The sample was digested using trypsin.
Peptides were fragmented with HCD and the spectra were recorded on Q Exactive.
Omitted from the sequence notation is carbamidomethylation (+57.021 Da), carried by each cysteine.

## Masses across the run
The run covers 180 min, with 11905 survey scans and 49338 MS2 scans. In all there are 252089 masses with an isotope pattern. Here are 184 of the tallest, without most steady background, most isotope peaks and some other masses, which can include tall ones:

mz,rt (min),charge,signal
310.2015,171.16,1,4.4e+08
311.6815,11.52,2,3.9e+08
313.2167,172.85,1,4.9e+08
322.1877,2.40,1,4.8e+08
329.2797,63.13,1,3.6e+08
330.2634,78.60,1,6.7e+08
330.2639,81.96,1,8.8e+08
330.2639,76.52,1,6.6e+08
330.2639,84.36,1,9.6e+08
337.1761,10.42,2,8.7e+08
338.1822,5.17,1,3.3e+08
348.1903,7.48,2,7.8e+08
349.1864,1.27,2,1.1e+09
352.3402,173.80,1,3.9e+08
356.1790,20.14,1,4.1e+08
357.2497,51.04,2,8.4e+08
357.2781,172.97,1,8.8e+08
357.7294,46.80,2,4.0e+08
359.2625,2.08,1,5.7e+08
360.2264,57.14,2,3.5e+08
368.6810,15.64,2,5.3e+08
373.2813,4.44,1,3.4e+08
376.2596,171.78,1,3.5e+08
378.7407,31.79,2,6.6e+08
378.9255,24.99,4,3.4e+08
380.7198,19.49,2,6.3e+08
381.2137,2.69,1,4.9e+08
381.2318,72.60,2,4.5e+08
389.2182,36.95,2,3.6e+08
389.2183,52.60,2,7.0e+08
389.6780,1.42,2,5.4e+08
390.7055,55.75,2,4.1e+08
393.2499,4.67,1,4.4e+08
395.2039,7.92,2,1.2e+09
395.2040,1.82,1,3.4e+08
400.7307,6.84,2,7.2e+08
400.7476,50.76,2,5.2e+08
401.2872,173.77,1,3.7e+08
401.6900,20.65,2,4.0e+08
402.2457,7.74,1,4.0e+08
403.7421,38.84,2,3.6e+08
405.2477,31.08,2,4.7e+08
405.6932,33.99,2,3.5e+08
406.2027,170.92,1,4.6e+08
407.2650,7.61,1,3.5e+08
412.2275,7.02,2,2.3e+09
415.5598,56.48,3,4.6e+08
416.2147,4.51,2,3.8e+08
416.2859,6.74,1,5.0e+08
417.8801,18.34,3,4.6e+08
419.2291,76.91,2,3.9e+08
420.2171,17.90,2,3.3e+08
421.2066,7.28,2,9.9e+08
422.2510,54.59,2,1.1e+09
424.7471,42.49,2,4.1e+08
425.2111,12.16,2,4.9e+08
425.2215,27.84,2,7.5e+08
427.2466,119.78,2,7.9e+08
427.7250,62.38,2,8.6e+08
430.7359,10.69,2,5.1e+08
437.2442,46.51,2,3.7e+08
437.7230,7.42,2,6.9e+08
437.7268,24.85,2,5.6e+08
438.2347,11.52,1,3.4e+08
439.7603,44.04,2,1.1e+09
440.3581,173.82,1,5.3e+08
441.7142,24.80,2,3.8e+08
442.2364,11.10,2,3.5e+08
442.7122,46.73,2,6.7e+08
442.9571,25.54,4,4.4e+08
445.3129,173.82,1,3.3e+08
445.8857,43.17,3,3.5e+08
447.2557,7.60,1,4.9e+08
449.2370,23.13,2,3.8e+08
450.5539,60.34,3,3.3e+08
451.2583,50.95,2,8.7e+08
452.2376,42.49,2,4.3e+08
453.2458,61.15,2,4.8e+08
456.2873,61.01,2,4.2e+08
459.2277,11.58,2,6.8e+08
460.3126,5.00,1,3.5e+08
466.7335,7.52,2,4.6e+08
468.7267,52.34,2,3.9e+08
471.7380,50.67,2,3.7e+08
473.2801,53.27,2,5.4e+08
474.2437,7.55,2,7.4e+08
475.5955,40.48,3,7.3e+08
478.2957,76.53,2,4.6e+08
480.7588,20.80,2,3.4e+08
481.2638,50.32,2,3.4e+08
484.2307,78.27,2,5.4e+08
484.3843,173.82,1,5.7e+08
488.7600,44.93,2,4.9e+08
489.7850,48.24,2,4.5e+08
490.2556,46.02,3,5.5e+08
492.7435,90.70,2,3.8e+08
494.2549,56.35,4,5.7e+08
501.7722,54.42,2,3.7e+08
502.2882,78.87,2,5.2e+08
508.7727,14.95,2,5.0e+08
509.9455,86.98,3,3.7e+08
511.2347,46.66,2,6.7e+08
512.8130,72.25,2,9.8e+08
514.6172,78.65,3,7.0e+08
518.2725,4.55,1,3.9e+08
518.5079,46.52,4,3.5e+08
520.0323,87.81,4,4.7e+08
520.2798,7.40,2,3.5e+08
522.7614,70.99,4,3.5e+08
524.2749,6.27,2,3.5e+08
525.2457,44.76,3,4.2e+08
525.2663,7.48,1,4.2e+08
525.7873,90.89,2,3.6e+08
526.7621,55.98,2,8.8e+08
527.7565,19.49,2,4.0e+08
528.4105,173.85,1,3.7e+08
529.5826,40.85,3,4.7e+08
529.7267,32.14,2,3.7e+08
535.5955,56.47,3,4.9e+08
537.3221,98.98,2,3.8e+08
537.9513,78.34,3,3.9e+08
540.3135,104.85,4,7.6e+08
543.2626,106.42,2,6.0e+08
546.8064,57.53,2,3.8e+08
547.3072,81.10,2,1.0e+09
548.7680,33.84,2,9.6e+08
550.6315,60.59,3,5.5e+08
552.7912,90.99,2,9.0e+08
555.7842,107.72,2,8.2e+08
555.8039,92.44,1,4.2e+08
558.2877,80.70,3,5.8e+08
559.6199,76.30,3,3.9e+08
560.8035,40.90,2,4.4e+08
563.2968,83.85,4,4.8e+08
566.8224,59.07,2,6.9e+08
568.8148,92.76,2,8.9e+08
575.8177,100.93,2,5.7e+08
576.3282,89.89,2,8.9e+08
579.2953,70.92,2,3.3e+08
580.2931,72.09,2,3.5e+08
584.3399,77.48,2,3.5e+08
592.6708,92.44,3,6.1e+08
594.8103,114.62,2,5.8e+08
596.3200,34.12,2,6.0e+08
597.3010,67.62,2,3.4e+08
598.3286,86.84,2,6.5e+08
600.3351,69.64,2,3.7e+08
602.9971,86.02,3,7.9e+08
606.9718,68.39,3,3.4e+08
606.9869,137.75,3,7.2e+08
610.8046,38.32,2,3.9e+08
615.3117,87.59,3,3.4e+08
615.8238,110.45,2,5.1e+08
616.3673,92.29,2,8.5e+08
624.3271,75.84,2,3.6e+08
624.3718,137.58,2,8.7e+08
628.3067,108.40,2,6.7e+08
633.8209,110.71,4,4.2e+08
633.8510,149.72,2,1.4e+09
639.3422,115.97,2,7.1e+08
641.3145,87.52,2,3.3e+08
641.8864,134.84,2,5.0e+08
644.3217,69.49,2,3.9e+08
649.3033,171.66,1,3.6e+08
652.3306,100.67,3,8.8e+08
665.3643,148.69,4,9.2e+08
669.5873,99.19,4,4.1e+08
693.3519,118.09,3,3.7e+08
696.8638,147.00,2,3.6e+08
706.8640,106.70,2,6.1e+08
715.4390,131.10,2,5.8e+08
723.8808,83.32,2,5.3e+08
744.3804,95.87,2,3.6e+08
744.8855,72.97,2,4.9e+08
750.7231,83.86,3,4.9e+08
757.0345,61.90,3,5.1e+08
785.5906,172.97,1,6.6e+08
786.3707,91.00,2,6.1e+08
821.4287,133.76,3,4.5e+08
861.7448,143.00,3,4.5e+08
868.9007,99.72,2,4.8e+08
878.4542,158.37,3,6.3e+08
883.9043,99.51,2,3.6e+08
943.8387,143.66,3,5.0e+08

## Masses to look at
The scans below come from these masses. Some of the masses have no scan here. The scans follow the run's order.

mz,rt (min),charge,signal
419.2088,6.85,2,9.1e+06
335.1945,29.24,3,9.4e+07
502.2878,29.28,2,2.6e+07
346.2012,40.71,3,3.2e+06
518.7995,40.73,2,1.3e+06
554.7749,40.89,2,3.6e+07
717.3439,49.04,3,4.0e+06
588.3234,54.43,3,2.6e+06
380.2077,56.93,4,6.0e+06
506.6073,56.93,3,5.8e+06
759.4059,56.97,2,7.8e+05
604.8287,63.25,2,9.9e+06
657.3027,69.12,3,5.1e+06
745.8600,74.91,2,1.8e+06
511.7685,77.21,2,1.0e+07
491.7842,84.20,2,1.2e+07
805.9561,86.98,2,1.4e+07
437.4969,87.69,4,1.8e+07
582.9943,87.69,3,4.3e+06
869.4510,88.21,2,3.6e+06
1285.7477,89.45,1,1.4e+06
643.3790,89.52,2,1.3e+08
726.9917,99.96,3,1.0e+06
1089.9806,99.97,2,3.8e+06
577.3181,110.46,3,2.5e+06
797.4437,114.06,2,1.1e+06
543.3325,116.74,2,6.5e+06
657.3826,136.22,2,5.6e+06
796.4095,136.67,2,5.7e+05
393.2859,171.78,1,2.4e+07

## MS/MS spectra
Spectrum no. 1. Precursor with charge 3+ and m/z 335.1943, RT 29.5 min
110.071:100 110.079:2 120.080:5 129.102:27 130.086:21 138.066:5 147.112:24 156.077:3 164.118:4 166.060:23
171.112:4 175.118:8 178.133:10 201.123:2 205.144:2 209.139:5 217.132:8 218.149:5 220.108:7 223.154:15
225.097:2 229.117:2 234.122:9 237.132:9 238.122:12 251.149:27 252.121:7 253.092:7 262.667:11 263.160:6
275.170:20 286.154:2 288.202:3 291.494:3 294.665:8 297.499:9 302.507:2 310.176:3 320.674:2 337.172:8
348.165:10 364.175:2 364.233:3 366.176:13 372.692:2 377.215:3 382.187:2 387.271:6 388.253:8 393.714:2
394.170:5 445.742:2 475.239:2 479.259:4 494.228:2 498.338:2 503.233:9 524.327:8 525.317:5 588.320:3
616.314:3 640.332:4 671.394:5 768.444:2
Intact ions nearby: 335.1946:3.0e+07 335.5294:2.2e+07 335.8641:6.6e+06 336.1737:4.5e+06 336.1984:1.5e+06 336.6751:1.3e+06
Ion assignments:
y1: 147.11
y2: 218.15
y3: 275.17
y4: 388.25
y5: 525.32
y5(2+): 263.16
y6: 640.33
y6(2+): 320.67
y7(2+): 377.22
y8(2+): 445.74
y8(3+): 297.50
b2: 251.15
b3: 364.23
b4: 479.26
b5: 616.31
b7(2+): 393.71
y1-18: 129.10
y1-17: 130.09
y2-17: 201.12
a2: 223.15
a5: 588.32
internal LG: 171.11
internal DH-28: 225.10
internal LD: 229.12
internal DH: 253.09
internal HLD: 366.18
internal HLDH: 503.23
immonium H: 110.07
First choice: LHLDHLGAK (secure, 99%)

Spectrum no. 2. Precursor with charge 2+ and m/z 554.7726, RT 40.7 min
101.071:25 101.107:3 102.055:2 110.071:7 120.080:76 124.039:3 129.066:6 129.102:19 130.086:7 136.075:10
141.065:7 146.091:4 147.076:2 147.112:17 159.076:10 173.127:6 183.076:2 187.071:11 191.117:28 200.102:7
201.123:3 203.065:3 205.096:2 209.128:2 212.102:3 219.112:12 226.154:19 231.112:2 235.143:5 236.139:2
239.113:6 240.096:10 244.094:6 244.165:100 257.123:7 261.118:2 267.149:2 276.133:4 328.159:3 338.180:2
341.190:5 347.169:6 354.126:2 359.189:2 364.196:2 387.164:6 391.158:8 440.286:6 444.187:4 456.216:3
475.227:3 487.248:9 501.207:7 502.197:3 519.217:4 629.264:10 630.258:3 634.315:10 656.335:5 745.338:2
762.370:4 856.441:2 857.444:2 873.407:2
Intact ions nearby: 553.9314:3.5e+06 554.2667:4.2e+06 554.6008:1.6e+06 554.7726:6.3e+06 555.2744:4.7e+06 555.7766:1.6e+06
Ion assignments:
y1: 147.11
y2: 244.17
y3: 359.19
y5: 487.25
y6: 634.32
y7: 762.37
b2: 219.11
b3: 347.17
b4: 475.23
y1-18: 129.10
y1-17: 130.09
y2-18: 226.15
y8-17: 873.41
a2: 191.12
internal GA: 129.07
internal AD-28: 159.08
internal AD: 187.07
internal AQ: 200.10
internal FG: 205.10
internal QQ: 257.12
internal QF: 276.13
internal AQQ: 328.16
internal FGAD: 391.16
immonium Q: 101.07
immonium K: 101.11
immonium F: 120.08
First choice: FAQQFGADPK (secure, 99%)

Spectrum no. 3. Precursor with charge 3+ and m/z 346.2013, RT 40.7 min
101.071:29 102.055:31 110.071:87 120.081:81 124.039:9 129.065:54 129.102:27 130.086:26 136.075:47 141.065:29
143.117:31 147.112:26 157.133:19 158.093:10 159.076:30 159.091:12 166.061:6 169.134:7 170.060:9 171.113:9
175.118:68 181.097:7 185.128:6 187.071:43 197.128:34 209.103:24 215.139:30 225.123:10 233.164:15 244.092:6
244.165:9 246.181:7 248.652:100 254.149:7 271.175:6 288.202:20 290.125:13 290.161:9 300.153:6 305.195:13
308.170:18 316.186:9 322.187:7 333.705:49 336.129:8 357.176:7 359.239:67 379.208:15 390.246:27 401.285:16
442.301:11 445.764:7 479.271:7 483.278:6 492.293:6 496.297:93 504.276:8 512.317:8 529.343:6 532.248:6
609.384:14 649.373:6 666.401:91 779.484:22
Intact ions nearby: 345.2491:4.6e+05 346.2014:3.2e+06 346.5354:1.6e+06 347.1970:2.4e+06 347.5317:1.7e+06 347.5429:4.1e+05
Ion assignments:
y1: 175.12
y2: 288.20
y3: 359.24
y4: 496.30
y4(2+): 248.65
y5: 609.38
y5(2+): 305.20
y6: 666.40
y6(2+): 333.71
y7: 779.48
y7(2+): 390.25
y9(2+): 483.28
b2: 129.07
y1-17: 158.09
y2-17: 271.18
y4-17: 479.27
y6-17: 649.37
y8-18(2+): 445.76
a2: 101.07
internal IG-28: 143.12
internal AI-28: 157.13
internal GE-28: 159.08
internal IG: 171.11
internal AI: 185.13
internal GE: 187.07
internal HA: 209.10
internal GEI: 300.15
internal GIH: 308.17
internal IHA: 322.19
internal GEIG: 357.18
internal GIHA: 379.21
immonium E: 102.06
immonium H: 110.07
First choice: AGEIGIHAIR (secure, 99%)

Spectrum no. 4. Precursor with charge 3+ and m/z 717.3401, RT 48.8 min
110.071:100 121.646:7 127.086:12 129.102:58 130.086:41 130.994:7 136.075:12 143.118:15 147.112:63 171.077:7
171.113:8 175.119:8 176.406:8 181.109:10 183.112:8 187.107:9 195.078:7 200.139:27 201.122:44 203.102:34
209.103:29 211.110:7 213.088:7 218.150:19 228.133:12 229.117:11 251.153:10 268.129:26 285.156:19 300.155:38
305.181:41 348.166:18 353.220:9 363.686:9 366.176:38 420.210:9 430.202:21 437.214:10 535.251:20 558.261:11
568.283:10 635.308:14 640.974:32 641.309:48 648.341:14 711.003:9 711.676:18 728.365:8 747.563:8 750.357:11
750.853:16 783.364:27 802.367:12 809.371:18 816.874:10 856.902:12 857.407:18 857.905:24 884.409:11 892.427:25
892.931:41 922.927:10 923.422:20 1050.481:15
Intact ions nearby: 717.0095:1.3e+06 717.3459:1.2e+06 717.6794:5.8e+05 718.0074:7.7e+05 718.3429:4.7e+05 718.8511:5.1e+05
Ion assignments:
y1: 147.11
y2: 218.15
y3: 305.18
y4: 420.21
y12(2+): 648.34
y15(2+): 857.41
y16(2+): 892.93
y17(3+): 641.31
b2: 229.12
b3: 366.18
b4: 437.21
b13(2+): 750.85
b16(2+): 923.42
y1-18: 129.10
y1-17: 130.09
y2-18: 200.14
y16-17(2+): 884.41
b2-18: 211.11
b3-18: 348.17
b15-18(2+): 856.90
a2: 201.12
p-17(3+): 711.68
internal HA-28: 181.11
internal HA: 209.10
internal PALA: 353.22
immonium H: 110.07
y15(2+) 13C: 857.91
First choice: DLHACQ[+0.9840]EHRPALAMVDSAK (probable, 95%)

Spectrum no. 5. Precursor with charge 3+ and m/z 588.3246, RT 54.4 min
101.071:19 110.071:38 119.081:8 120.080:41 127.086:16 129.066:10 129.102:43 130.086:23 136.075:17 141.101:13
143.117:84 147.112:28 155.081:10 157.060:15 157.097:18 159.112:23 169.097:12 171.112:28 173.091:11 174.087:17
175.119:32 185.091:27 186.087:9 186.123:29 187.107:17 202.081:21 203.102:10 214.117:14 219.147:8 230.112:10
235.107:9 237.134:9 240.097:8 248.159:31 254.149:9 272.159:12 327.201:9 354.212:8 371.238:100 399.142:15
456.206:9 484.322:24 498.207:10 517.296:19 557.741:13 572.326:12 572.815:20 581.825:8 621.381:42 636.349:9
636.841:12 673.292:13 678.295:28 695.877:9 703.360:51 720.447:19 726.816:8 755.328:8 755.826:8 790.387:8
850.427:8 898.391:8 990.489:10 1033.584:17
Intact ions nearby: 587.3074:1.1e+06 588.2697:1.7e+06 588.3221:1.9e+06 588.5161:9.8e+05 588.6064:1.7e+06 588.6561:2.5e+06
Ion assignments:
y1: 175.12
y3: 371.24
y3(2+): 186.12
y4: 484.32
y5: 621.38
y6: 720.45
y9: 1033.58
y9(2+): 517.30
y12(2+): 695.88
b2: 171.11
b3: 272.16
y3-17: 354.21
y10-17(2+): 572.82
y11-17(2+): 636.84
b3-18: 254.15
a2: 143.12
internal TT-18: 185.09
internal QG: 186.09
internal TT: 203.10
internal TQ: 230.11
internal VH: 237.13
immonium Q: 101.07
immonium H: 110.07
First choice: GLTTTQQGQQVHIPVR (secure, 99%)

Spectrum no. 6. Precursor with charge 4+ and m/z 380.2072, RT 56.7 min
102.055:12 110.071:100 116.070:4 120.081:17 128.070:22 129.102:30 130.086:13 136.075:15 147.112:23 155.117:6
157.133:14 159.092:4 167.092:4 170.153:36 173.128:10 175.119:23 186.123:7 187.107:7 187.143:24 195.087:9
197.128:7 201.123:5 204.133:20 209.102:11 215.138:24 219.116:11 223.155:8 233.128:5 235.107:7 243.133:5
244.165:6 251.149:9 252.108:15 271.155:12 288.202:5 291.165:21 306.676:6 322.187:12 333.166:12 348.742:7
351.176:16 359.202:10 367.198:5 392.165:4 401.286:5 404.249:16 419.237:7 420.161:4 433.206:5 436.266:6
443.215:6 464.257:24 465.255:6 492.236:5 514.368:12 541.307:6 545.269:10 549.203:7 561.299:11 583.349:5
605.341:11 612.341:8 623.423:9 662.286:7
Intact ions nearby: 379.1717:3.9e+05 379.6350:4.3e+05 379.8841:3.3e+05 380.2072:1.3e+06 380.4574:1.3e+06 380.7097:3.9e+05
Ion assignments:
y1: 147.11
y2: 204.13
y3: 291.17
y4: 404.25
y5: 541.31
y5(2+): 271.16
y6: 612.34
y6(2+): 306.68
b2: 243.13
y1-18: 129.10
y1-17: 130.09
y2-18: 186.12
y2-17: 187.11
b6-18: 662.29
a2: 215.14
internal IAH: 322.19
immonium E: 102.06
immonium H: 110.07
First choice: LENGHEIIAHISGK (secure, 98%)

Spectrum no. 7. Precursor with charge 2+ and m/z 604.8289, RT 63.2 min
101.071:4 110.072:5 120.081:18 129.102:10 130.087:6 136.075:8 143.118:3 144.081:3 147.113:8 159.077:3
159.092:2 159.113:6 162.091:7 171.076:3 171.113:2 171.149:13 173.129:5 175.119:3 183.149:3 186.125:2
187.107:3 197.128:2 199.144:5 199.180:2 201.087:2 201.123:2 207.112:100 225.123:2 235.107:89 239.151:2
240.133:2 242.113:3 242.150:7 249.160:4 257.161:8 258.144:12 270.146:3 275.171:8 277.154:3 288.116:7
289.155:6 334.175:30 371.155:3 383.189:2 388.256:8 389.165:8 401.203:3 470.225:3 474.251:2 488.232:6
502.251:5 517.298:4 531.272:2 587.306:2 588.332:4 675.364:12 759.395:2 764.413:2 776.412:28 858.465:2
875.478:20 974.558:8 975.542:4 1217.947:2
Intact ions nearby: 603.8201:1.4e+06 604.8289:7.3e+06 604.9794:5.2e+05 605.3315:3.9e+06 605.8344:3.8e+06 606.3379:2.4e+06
Ion assignments:
y1: 147.11
y2: 275.17
y3: 388.26
y4: 517.30
y5: 588.33
y6: 675.36
y7: 776.41
y8: 875.48
b2: 235.11
b3: 334.18
y1-18: 129.10
y1-17: 130.09
y2-18: 257.16
y2-17: 258.14
a2: 207.11
internal SA: 159.08
internal VV-28: 171.15
internal VT-28: 173.13
internal VV: 199.14
internal AE: 201.09
internal VT: 201.12
internal IQ: 242.15
internal SAE: 288.12
internal TSAE: 389.17
internal SAEI: 401.20
immonium Q: 101.07
immonium F: 120.08
First choice: SFVVTSAEIQK (secure, 99%)

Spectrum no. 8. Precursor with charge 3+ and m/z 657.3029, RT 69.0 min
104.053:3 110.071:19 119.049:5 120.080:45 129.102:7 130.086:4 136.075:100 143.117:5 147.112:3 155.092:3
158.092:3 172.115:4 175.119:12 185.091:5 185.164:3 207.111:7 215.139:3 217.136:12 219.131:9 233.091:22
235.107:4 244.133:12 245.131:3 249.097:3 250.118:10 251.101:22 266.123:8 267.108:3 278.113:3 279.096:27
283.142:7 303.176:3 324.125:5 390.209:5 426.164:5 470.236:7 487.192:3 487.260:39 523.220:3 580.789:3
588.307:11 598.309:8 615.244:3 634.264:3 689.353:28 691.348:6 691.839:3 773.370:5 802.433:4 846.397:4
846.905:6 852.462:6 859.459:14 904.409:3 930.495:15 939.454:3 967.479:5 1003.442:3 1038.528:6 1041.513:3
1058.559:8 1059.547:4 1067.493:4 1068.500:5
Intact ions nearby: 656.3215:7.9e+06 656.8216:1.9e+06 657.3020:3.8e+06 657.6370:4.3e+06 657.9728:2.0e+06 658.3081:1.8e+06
Ion assignments:
y1: 175.12
y2: 303.18
y3: 390.21
y4: 487.26
y4(2+): 244.13
y5: 588.31
y6: 689.35
y7: 802.43
y8: 859.46
y9: 930.50
y10: 1058.56
y11(2+): 598.31
y13(2+): 691.35
b2: 279.10
b3: 426.16
y1-17: 158.09
y4-17: 470.24
a2: 251.10
internal PS: 185.09
internal IT: 215.14
internal EH-18: 249.10
internal HQ: 266.12
internal EH: 267.11
internal YGEH: 487.19
immonium H: 110.07
immonium F: 120.08
immonium Y: 136.08
First choice: YDFYGEHQAGITTPSQR (secure, 99%)

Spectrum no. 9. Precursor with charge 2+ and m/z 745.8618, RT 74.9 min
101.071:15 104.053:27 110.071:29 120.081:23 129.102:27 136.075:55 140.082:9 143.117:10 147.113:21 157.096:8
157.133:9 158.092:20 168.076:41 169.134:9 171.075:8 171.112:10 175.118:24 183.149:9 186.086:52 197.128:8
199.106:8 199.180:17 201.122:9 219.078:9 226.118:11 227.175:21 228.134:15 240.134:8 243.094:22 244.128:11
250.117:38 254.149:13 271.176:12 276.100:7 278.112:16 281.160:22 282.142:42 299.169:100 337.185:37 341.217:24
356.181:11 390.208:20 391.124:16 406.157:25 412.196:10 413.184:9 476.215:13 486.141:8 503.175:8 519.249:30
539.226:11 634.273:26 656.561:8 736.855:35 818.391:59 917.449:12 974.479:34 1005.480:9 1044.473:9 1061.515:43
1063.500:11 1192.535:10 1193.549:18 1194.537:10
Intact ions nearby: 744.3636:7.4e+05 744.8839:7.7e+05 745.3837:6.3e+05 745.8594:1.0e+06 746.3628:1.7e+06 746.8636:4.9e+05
Ion assignments:
y1: 175.12
y3: 390.21
y4: 519.25
y5: 634.27
y7: 818.39
y9: 974.48
y10: 1061.52
b2: 186.09
b3: 299.17
b2-18: 168.08
b3-18: 281.16
b3-17: 282.14
b4-18: 412.20
b4-17: 413.18
a1: 101.07
a2: 158.09
a3: 271.18
p-18(2+): 736.86
internal GV-28: 129.10
internal GL-28: 143.12
internal GV: 157.10
internal GL: 171.11
internal MS: 219.08
internal SGV-18: 226.12
internal GVA: 228.13
internal SGV: 244.13
internal MSG: 276.10
internal GVAL: 341.22
immonium M: 104.05
First choice: QGLMSGVALDEQSR (secure, 99%)

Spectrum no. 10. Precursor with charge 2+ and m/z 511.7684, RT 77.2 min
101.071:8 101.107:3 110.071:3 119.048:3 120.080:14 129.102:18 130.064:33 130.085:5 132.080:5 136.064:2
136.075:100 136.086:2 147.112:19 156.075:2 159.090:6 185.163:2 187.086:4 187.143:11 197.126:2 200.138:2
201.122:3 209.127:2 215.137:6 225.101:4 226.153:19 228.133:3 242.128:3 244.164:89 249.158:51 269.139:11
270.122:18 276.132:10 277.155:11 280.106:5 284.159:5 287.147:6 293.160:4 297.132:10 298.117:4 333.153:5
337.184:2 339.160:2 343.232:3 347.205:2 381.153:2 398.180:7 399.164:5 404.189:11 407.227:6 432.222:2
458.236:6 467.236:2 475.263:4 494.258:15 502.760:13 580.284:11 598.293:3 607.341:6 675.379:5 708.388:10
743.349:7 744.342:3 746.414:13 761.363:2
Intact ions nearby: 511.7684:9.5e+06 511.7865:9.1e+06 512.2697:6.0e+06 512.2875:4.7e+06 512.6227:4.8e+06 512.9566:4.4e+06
Ion assignments:
y1: 147.11
y2: 244.16
y3: 407.23
y4: 494.26
y5: 607.34
y6: 708.39
y1-18: 129.10
y1-17: 130.09
y2-18: 226.15
b2-18: 297.13
b2-17: 298.12
b3-18: 398.18
b3-17: 399.16
b5-18: 598.29
b6-18: 761.36
a1: 101.07
a2: 287.15
p-18(2+): 502.76
internal TL-28: 187.14
internal TL-18: 197.13
internal LS: 201.12
internal TL: 215.14
immonium K: 101.11
immonium Y: 136.08
immonium W: 159.09
First choice: QWTLSYPK (secure, 98%)

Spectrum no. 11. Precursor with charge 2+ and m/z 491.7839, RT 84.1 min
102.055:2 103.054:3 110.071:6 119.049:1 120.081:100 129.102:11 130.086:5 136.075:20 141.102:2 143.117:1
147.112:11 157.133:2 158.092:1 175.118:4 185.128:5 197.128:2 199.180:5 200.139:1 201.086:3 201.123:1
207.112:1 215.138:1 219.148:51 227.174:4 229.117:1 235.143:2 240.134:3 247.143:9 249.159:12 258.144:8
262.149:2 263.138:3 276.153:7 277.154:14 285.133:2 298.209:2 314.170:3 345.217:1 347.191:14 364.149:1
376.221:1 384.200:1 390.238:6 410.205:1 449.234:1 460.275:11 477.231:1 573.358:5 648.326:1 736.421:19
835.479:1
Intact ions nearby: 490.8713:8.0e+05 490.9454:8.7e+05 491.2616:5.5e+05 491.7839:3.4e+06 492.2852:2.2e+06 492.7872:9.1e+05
Ion assignments:
y1: 147.11
y2: 276.15
y3: 347.19
y4: 460.28
y5: 573.36
y6: 736.42
b2: 247.14
b3: 410.21
y1-18: 129.10
y1-17: 130.09
y2-18: 258.14
a2: 219.15
internal LA-28: 157.13
internal LA: 185.13
internal LL-28: 199.18
internal AE: 201.09
internal LL: 227.17
internal VY-28: 235.14
internal YL-28: 249.16
internal VY: 263.14
internal YL: 277.15
internal LLA: 298.21
internal LAE: 314.17
internal VYL: 376.22
internal YLL: 390.24
immonium E: 102.06
immonium F: 120.08
immonium Y: 136.08
First choice: FVYLLAEK (secure, 99%)

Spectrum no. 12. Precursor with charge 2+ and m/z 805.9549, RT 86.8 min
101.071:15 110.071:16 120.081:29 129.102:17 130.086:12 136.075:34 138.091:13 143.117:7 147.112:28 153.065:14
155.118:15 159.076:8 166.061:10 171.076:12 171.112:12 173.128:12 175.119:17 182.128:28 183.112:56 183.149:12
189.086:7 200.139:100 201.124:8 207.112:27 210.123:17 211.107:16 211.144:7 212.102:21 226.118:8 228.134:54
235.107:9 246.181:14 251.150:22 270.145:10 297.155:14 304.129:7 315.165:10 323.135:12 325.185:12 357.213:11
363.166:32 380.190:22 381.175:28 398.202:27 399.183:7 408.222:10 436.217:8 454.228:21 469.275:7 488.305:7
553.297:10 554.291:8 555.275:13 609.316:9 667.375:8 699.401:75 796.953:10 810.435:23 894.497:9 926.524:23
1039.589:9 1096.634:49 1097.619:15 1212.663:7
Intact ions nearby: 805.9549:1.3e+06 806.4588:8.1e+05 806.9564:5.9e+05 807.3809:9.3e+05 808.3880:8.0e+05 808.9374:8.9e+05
Ion assignments:
y1: 147.11
y2: 246.18
y4: 488.31
y6: 699.40
y8: 926.52
y10: 1096.63
b2: 228.13
b3: 315.17
y1-18: 129.10
y1-17: 130.09
y3-18: 357.21
y7-17: 810.44
b2-18: 210.12
b2-17: 211.11
b3-18: 297.16
b4-18: 398.20
b4-17: 399.18
b6-18: 554.29
b6-17: 555.28
b7-18: 667.38
b9-18: 894.50
a1: 101.07
a2: 200.14
p-18(2+): 796.95
internal GL-28: 143.12
internal ST-18: 171.08
internal GL: 171.11
internal TV-28: 173.13
internal TV-18: 183.11
internal ST: 189.09
internal TV: 201.12
internal PN: 212.10
internal QP: 226.12
internal VQP: 325.19
internal PNLE: 454.23
internal PNLEV: 553.30
First choice: QVSTVGLVQPNLEVK (secure, 99%)

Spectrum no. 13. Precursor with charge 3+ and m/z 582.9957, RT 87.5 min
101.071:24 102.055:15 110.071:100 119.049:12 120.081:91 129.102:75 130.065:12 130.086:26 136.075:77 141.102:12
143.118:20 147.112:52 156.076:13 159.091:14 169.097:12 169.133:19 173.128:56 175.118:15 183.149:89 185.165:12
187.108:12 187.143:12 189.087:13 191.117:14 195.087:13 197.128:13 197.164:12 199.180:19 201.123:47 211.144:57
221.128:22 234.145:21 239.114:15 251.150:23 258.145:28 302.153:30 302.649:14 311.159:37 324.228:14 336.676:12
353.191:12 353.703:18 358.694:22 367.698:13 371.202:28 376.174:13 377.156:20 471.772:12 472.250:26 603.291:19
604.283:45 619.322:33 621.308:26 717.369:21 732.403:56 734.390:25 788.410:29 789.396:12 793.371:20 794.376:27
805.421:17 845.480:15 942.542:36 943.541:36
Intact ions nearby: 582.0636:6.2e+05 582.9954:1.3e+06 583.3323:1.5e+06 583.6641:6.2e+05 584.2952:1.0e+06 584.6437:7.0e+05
Ion assignments:
y1: 147.11
y2: 234.15
y3: 371.20
y4: 472.25
y5: 619.32
y6: 732.40
y7: 845.48
y8: 942.54
y8(2+): 471.77
b5: 621.31
b5(2+): 311.16
b6: 734.39
b6(2+): 367.70
b7: 805.42
y1-18: 129.10
y1-17: 130.09
y3-18: 353.19
b2-18: 239.11
b3-18: 376.17
b3-17: 377.16
b5-18: 603.29
b5-17: 604.28
b5-18(2+): 302.15
b5-17(2+): 302.65
b6-17: 717.37
b6-18(2+): 358.69
b7-17: 788.41
a1: 101.07
internal AP-28: 141.10
internal AP: 169.10
internal PL-28: 183.15
internal PL: 211.14
internal HL: 251.15
internal PLL: 324.23
immonium H: 110.07
immonium F: 120.08
y8 13C: 943.54
First choice: QQHLNLAPLLFTHSK (secure, 99%)

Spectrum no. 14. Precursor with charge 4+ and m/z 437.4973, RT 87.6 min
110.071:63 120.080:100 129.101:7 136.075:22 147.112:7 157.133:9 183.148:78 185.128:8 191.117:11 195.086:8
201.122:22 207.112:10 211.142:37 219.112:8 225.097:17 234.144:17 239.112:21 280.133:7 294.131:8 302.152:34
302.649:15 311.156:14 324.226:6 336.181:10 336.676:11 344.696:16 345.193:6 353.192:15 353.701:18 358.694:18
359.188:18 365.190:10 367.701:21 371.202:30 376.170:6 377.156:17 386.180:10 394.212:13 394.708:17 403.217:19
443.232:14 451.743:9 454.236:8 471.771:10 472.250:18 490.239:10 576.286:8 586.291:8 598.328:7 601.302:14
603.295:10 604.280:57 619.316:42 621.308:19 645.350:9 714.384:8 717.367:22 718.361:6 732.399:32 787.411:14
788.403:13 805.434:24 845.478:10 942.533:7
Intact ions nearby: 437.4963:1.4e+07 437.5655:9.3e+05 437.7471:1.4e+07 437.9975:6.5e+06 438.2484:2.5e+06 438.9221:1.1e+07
Same neutral mass as scan 13, at another charge and at about the same time. Shared peaks include scan 13's y2, y3, y4, y5, y6, y7, y8 and y8(2+).
Ion assignments:
y1: 147.11
y2: 234.14
y3: 371.20
y4: 472.25
y5: 619.32
y5(3+): 207.11
y6: 732.40
y7: 845.48
y8: 942.53
y8(2+): 471.77
b5: 621.31
b5(2+): 311.16
b6(2+): 367.70
b7: 805.43
b7(2+): 403.22
b8(2+): 451.74
y1-18: 129.10
y3-18: 353.19
y4-18: 454.24
y5-18: 601.30
y6-18: 714.38
b2-18: 239.11
b3-18: 376.17
b3-17: 377.16
b4-17: 490.24
b5-18: 603.30
b5-17: 604.28
b5-18(2+): 302.15
b6-17: 717.37
b6-18(2+): 358.69
b6-17(2+): 359.19
b7-18: 787.41
b7-17: 788.40
b7-18(2+): 394.21
b7-17(2+): 394.71
b8-17(2+): 443.23
internal LA-28: 157.13
internal PL-28: 183.15
internal LA: 185.13
internal PL: 211.14
internal HS: 225.10
internal PLL: 324.23
internal HLN: 365.19
internal FTH: 386.18
immonium H: 110.07
immonium F: 120.08
First choice: QQHLNLAPLLFTHSK (secure, 99%)

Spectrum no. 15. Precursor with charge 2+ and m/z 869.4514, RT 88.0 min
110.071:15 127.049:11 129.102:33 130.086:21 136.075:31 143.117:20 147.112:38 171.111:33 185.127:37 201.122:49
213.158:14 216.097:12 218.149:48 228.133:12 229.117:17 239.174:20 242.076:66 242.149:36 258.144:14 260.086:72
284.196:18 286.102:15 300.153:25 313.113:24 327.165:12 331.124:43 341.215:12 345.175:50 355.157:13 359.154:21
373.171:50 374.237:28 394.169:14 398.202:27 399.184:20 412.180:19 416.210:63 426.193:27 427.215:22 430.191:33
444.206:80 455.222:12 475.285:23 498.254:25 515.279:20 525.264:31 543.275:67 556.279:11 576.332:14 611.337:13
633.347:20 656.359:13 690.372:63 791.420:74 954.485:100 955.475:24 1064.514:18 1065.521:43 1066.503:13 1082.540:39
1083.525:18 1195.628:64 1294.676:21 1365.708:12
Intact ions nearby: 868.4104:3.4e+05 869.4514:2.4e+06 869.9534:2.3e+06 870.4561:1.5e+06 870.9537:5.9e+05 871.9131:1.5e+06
Ion assignments:
y1: 147.11
y2: 218.15
y4: 374.24
y5: 475.29
y6: 576.33
y7: 633.35
y8: 690.37
y9: 791.42
y10: 954.49
y11: 1082.54
y12: 1195.63
b3: 260.09
b4: 373.17
b5: 444.21
b6: 543.28
b7: 656.36
y1-18: 129.10
y1-17: 130.09
y2-17: 201.12
y11-17: 1065.52
b2-18: 127.05
b3-18: 242.08
b4-18: 355.16
b5-18: 426.19
b6-18: 525.26
a4: 345.18
a5: 416.21
a6: 515.28
internal AV-28: 143.12
internal AV: 171.11
internal IA: 185.13
internal VL: 213.16
internal TGG: 216.10
internal GVA: 228.13
internal DI: 229.12
internal LQ: 242.15
internal TGV: 258.14
internal IAV: 284.20
internal DIA: 300.15
internal VLQ: 341.22
immonium Y: 136.08
First choice: GSDIAVLQYTGGTTGVAK (secure, 99%)

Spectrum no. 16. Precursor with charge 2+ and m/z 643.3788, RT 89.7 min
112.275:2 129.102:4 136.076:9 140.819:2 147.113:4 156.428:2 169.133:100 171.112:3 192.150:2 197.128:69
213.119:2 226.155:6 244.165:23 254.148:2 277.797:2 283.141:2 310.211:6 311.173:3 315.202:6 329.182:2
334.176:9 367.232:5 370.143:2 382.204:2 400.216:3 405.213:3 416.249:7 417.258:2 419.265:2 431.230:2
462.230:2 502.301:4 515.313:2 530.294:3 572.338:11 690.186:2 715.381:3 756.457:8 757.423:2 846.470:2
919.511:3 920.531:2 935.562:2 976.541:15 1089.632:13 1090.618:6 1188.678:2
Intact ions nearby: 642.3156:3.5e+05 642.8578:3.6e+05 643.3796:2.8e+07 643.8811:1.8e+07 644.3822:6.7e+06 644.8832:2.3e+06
Ion assignments:
y1: 147.11
y2: 244.17
y3: 315.20
y4: 416.25
y5: 515.31
y6: 572.34
y8: 756.46
y9: 919.51
y10: 976.54
y11: 1089.63
b2: 197.13
b3: 310.21
b4: 367.23
b5: 530.29
y1-18: 129.10
y2-18: 226.16
a2: 169.13
a5: 502.30
internal IG: 171.11
internal AGVT: 329.18
internal IGY: 334.18
internal GYIA: 405.21
immonium Y: 136.08
First choice: PVIGYIAGVTAPK (secure, 99%)

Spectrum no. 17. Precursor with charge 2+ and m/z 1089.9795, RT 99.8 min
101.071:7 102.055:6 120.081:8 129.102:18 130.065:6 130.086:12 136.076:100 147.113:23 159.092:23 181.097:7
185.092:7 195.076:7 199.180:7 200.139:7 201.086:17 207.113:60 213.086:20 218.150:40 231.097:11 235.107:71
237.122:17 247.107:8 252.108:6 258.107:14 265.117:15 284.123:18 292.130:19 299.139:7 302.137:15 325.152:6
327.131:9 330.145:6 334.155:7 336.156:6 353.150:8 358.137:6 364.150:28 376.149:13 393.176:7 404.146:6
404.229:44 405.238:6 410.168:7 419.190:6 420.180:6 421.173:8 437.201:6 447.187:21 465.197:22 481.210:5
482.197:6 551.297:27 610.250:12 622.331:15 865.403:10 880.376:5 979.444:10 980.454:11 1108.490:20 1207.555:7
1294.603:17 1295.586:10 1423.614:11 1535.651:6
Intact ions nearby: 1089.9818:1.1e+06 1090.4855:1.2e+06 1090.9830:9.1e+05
Ion assignments:
y1: 147.11
y2: 218.15
y3: 404.23
y4: 551.30
y5: 622.33
y11: 1294.60
b2: 235.11
b3: 364.15
b4: 465.20
y1-18: 129.10
y1-17: 130.09
y2-18: 200.14
b4-18: 447.19
b5-18: 610.25
a2: 207.11
a3: 336.16
a4: 437.20
internal AE: 201.09
internal ET-18: 213.09
internal ET: 231.10
internal TY-28: 237.12
internal TY-18: 247.11
internal QE: 258.11
internal TY: 265.12
internal AET-18: 284.12
internal YQ: 292.13
internal AET: 302.14
internal FW: 334.16
internal ENN: 358.14
internal TYQ: 393.18
internal YQE: 421.17
immonium Q: 101.07
immonium E: 102.06
immonium F: 120.08
immonium Y: 136.08
immonium W: 159.09
First choice: YAETYQESVENNEAFWAK (secure, 99%)

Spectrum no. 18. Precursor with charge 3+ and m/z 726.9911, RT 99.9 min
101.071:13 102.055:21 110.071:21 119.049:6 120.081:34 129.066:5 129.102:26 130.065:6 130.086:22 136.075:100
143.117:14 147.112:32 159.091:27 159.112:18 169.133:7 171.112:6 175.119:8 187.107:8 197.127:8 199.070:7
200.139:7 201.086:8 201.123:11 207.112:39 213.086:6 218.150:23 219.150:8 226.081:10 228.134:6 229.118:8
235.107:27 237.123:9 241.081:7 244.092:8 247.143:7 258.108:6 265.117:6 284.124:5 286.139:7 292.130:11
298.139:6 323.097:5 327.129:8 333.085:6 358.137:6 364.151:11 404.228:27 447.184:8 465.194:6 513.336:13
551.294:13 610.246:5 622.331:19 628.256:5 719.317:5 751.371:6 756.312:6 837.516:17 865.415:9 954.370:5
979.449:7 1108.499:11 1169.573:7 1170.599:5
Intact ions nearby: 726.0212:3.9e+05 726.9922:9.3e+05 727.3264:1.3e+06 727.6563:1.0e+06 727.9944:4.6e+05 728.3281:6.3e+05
Same neutral mass as scan 17, at another charge and at about the same time. Shared peaks include that scan's b2, b3, b4, y1, y2, y3, y4 and y5.
Ion assignments:
y1: 147.11
y2: 218.15
y3: 404.23
y4: 551.29
y5: 622.33
y6: 751.37
y7: 865.42
y8: 979.45
y9: 1108.50
b2: 235.11
b3: 364.15
b4: 465.19
b5: 628.26
b6: 756.31
y1-18: 129.10
y1-17: 130.09
y2-18: 200.14
y2-17: 201.12
b4-18: 447.18
b5-18: 610.25
b8-18: 954.37
a2: 207.11
internal SV-28: 159.11
internal SV: 187.11
internal AE: 201.09
internal EN-18: 226.08
internal VE: 229.12
internal TY-28: 237.12
internal EN: 244.09
internal QE: 258.11
internal TY: 265.12
internal YQ: 292.13
immonium Q: 101.07
immonium E: 102.06
immonium F: 120.08
immonium Y: 136.08
immonium W: 159.09
First choice: YAETYQESVENNEAFWAK (secure, 99%)

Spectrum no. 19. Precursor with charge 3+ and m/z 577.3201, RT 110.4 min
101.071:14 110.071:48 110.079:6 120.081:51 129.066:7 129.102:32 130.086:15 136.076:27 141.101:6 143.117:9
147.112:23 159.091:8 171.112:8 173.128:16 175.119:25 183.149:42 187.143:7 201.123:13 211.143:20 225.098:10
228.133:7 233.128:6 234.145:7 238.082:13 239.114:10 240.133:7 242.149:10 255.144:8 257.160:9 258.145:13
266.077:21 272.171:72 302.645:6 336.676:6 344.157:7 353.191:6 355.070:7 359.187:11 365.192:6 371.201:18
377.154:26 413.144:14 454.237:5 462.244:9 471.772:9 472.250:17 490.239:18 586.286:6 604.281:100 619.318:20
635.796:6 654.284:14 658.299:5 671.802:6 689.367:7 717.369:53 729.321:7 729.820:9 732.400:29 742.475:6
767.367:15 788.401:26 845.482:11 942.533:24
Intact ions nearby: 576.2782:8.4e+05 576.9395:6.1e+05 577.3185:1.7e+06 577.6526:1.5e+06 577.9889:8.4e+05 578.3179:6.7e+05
Against scan 14, the neutral mass is about 17.02 Da lighter. Recurring here: that scan's y2, y3, y4, y5, y6, y7, y8 and y8(2+). Moved by the same mass, divided by the ion's charge: that scan's b5 to 604.28, b5(2+) to 302.65, b6(2+) to 359.19, b7 to 788.40.
Ion assignments:
y1: 147.11
y2: 234.15
y3: 371.20
y4: 472.25
y5: 619.32
y6: 732.40
y7: 845.48
y8: 942.53
y8(2+): 471.77
b3: 377.15
b4: 490.24
b5: 604.28
b5(2+): 302.65
b6: 717.37
b6(2+): 359.19
b7: 788.40
y1-18: 129.10
y1-17: 130.09
y3-18: 353.19
y4-18: 454.24
a4: 462.24
a6: 689.37
internal PL-28: 183.15
internal PL: 211.14
internal HS: 225.10
internal LN: 228.13
internal TH: 239.11
internal HLN: 365.19
immonium Q: 101.07
immonium H: 110.07
immonium F: 120.08
First choice: [-17.0265]-QQHLNLAPLLFTHSK (secure, 99%)

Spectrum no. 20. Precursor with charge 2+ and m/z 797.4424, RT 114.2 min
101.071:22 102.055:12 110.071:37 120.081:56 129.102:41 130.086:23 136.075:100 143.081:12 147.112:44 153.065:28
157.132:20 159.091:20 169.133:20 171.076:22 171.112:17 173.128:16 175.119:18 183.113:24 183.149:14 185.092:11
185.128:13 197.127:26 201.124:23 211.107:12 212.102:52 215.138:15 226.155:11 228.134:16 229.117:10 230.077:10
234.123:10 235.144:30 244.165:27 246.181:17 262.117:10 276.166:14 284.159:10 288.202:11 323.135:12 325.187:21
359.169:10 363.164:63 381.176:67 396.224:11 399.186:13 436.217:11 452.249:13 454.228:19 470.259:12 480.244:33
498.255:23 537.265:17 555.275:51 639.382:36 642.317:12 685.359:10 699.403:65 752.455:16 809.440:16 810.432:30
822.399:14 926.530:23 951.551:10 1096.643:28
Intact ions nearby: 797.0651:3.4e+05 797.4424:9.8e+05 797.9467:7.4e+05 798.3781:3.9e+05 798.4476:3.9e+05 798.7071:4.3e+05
Relative to scan 12, the neutral mass is about 17.02 Da lighter. The peaks in common include that scan's y1, y2, y6, y8 and y10. Moved by the same mass: scan 12's b2 to 211.11.
Ion assignments:
y1: 147.11
y2: 246.18
y6: 699.40
y8: 926.53
y10: 1096.64
b2: 211.11
b4: 399.19
b5: 498.26
b6: 555.28
y1-18: 129.10
y1-17: 130.09
y7-17: 810.43
b4-18: 381.18
b5-18: 480.24
b6-18: 537.27
a2: 183.11
a5: 470.26
internal VQP: 325.19
internal PNLE: 454.23
immonium Q: 101.07
immonium E: 102.06
First choice: [-17.0265]-QVSTVGLVQPNLEVK (secure, 99%)

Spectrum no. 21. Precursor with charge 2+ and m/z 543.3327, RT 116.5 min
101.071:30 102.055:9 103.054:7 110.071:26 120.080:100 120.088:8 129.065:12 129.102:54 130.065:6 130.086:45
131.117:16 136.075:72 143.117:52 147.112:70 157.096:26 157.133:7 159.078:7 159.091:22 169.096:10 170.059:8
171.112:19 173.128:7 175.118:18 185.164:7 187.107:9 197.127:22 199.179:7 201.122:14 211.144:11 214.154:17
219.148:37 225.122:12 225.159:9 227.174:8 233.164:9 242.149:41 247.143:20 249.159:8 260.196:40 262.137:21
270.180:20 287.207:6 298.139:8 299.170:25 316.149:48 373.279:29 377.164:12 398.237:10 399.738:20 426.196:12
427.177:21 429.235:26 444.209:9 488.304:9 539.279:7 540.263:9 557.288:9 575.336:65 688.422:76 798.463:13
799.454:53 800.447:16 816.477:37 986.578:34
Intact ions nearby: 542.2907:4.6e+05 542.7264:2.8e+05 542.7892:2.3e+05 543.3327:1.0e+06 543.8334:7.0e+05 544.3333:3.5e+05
Ion assignments:
y1: 147.11
y2: 260.20
y3: 373.28
y4: 488.30
y5: 575.34
y6: 688.42
y7: 816.48
y9: 986.58
b2: 157.10
b3: 270.18
b4: 398.24
y1-17: 130.09
y7-18: 798.46
y7-17: 799.45
y7-18(2+): 399.74
a2: 129.10
internal GI-28: 143.12
internal GI: 171.11
internal IS-28: 173.13
internal LL-28: 199.18
internal IS: 201.12
internal IQ-28: 214.15
internal LL: 227.17
internal IQ: 242.15
internal ISD-18: 298.14
internal GIQ: 299.17
internal ISD: 316.15
internal ISDL: 429.24
internal QISD: 444.21
immonium Q: 101.07
First choice: VGIQISDLLK (secure, 99%)

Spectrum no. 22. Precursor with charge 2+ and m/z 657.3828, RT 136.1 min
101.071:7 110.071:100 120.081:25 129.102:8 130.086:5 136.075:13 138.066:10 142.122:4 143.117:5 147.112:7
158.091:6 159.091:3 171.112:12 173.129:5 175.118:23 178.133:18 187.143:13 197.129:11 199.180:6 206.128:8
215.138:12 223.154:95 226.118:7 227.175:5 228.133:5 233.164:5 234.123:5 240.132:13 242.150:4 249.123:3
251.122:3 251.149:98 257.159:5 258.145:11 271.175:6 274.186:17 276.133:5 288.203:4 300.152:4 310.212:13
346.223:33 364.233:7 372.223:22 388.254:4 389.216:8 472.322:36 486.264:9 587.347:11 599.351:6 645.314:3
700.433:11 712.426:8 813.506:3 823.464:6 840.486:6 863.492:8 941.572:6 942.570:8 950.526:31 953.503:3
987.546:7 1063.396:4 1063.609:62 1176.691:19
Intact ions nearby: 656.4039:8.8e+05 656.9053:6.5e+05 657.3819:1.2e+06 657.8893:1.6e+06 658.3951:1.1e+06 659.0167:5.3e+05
Ion assignments:
y1: 175.12
y2: 288.20
y4: 472.32
y5: 587.35
y6: 700.43
y7: 863.49
y8: 950.53
y9: 1063.61
y10: 1176.69
b2: 251.15
b3: 364.23
y1-17: 158.09
y2-17: 271.18
b3-18: 346.22
a2: 223.15
internal LL-28: 199.18
internal LL: 227.18
internal LDA: 300.15
immonium H: 110.07
immonium Y: 136.08
First choice: HLLSYLDAILR (secure, 99%)

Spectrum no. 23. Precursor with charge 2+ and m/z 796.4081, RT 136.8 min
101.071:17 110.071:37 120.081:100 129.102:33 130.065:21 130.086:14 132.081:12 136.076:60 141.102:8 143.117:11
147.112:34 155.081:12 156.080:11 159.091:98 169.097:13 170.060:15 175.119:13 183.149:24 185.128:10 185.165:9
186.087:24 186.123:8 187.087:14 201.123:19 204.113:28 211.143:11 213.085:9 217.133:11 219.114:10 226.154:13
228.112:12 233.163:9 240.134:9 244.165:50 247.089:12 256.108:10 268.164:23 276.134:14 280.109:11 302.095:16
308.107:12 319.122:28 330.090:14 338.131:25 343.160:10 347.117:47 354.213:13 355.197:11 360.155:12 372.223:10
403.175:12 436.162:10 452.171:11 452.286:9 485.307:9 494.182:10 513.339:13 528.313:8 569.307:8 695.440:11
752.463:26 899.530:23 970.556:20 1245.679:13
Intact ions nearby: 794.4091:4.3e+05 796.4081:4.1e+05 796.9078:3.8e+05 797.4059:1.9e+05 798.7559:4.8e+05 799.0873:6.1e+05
Ion assignments:
y1: 147.11
y2: 244.17
y3: 372.22
y4: 485.31
y6: 695.44
y7: 752.46
y8: 899.53
y9: 970.56
y11: 1245.68
b2: 347.12
b3: 494.18
y1-18: 129.10
y1-17: 130.09
y2-18: 226.15
y3-18: 354.21
y3-17: 355.20
a2: 319.12
internal GP: 155.08
internal PI-28: 183.15
internal PI: 211.14
internal AF: 219.11
internal GPI: 268.16
internal FQ: 276.13
internal CF-28: 280.11
internal CF: 308.11
internal CFQ: 436.16
internal PILQ: 452.29
immonium Q: 101.07
immonium F: 120.08
immonium W: 159.09
First choice: WCFQAFGPILQPK (secure, 99%)

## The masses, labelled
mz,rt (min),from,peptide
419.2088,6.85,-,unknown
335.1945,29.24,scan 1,LHLDHLGAK
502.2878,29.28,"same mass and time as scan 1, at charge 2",LHLDHLGAK
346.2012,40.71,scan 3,AGEIGIHAIR
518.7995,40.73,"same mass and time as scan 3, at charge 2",AGEIGIHAIR
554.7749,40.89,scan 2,FAQQFGADPK
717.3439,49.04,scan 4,DLHACQ[+0.9840]EHRPALAMVDSAK
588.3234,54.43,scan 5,GLTTTQQGQQVHIPVR
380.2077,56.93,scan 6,LENGHEIIAHISGK
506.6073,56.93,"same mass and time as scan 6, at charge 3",LENGHEIIAHISGK
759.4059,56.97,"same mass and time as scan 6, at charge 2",LENGHEIIAHISGK
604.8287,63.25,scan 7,SFVVTSAEIQK
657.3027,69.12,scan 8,YDFYGEHQAGITTPSQR
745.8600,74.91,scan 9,QGLMSGVALDEQSR
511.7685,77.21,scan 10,QWTLSYPK
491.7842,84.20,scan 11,FVYLLAEK
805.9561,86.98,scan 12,QVSTVGLVQPNLEVK
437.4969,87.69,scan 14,QQHLNLAPLLFTHSK
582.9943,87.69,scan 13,QQHLNLAPLLFTHSK
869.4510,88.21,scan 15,GSDIAVLQYTGGTTGVAK
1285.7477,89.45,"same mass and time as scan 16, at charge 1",PVIGYIAGVTAPK
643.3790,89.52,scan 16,PVIGYIAGVTAPK
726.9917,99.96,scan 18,YAETYQESVENNEAFWAK
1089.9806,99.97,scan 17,YAETYQESVENNEAFWAK
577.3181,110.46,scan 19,[-17.0265]-QQHLNLAPLLFTHSK
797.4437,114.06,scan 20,[-17.0265]-QVSTVGLVQPNLEVK
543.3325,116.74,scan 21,VGIQISDLLK
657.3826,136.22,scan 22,HLLSYLDAILR
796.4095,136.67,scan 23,WCFQAFGPILQPK
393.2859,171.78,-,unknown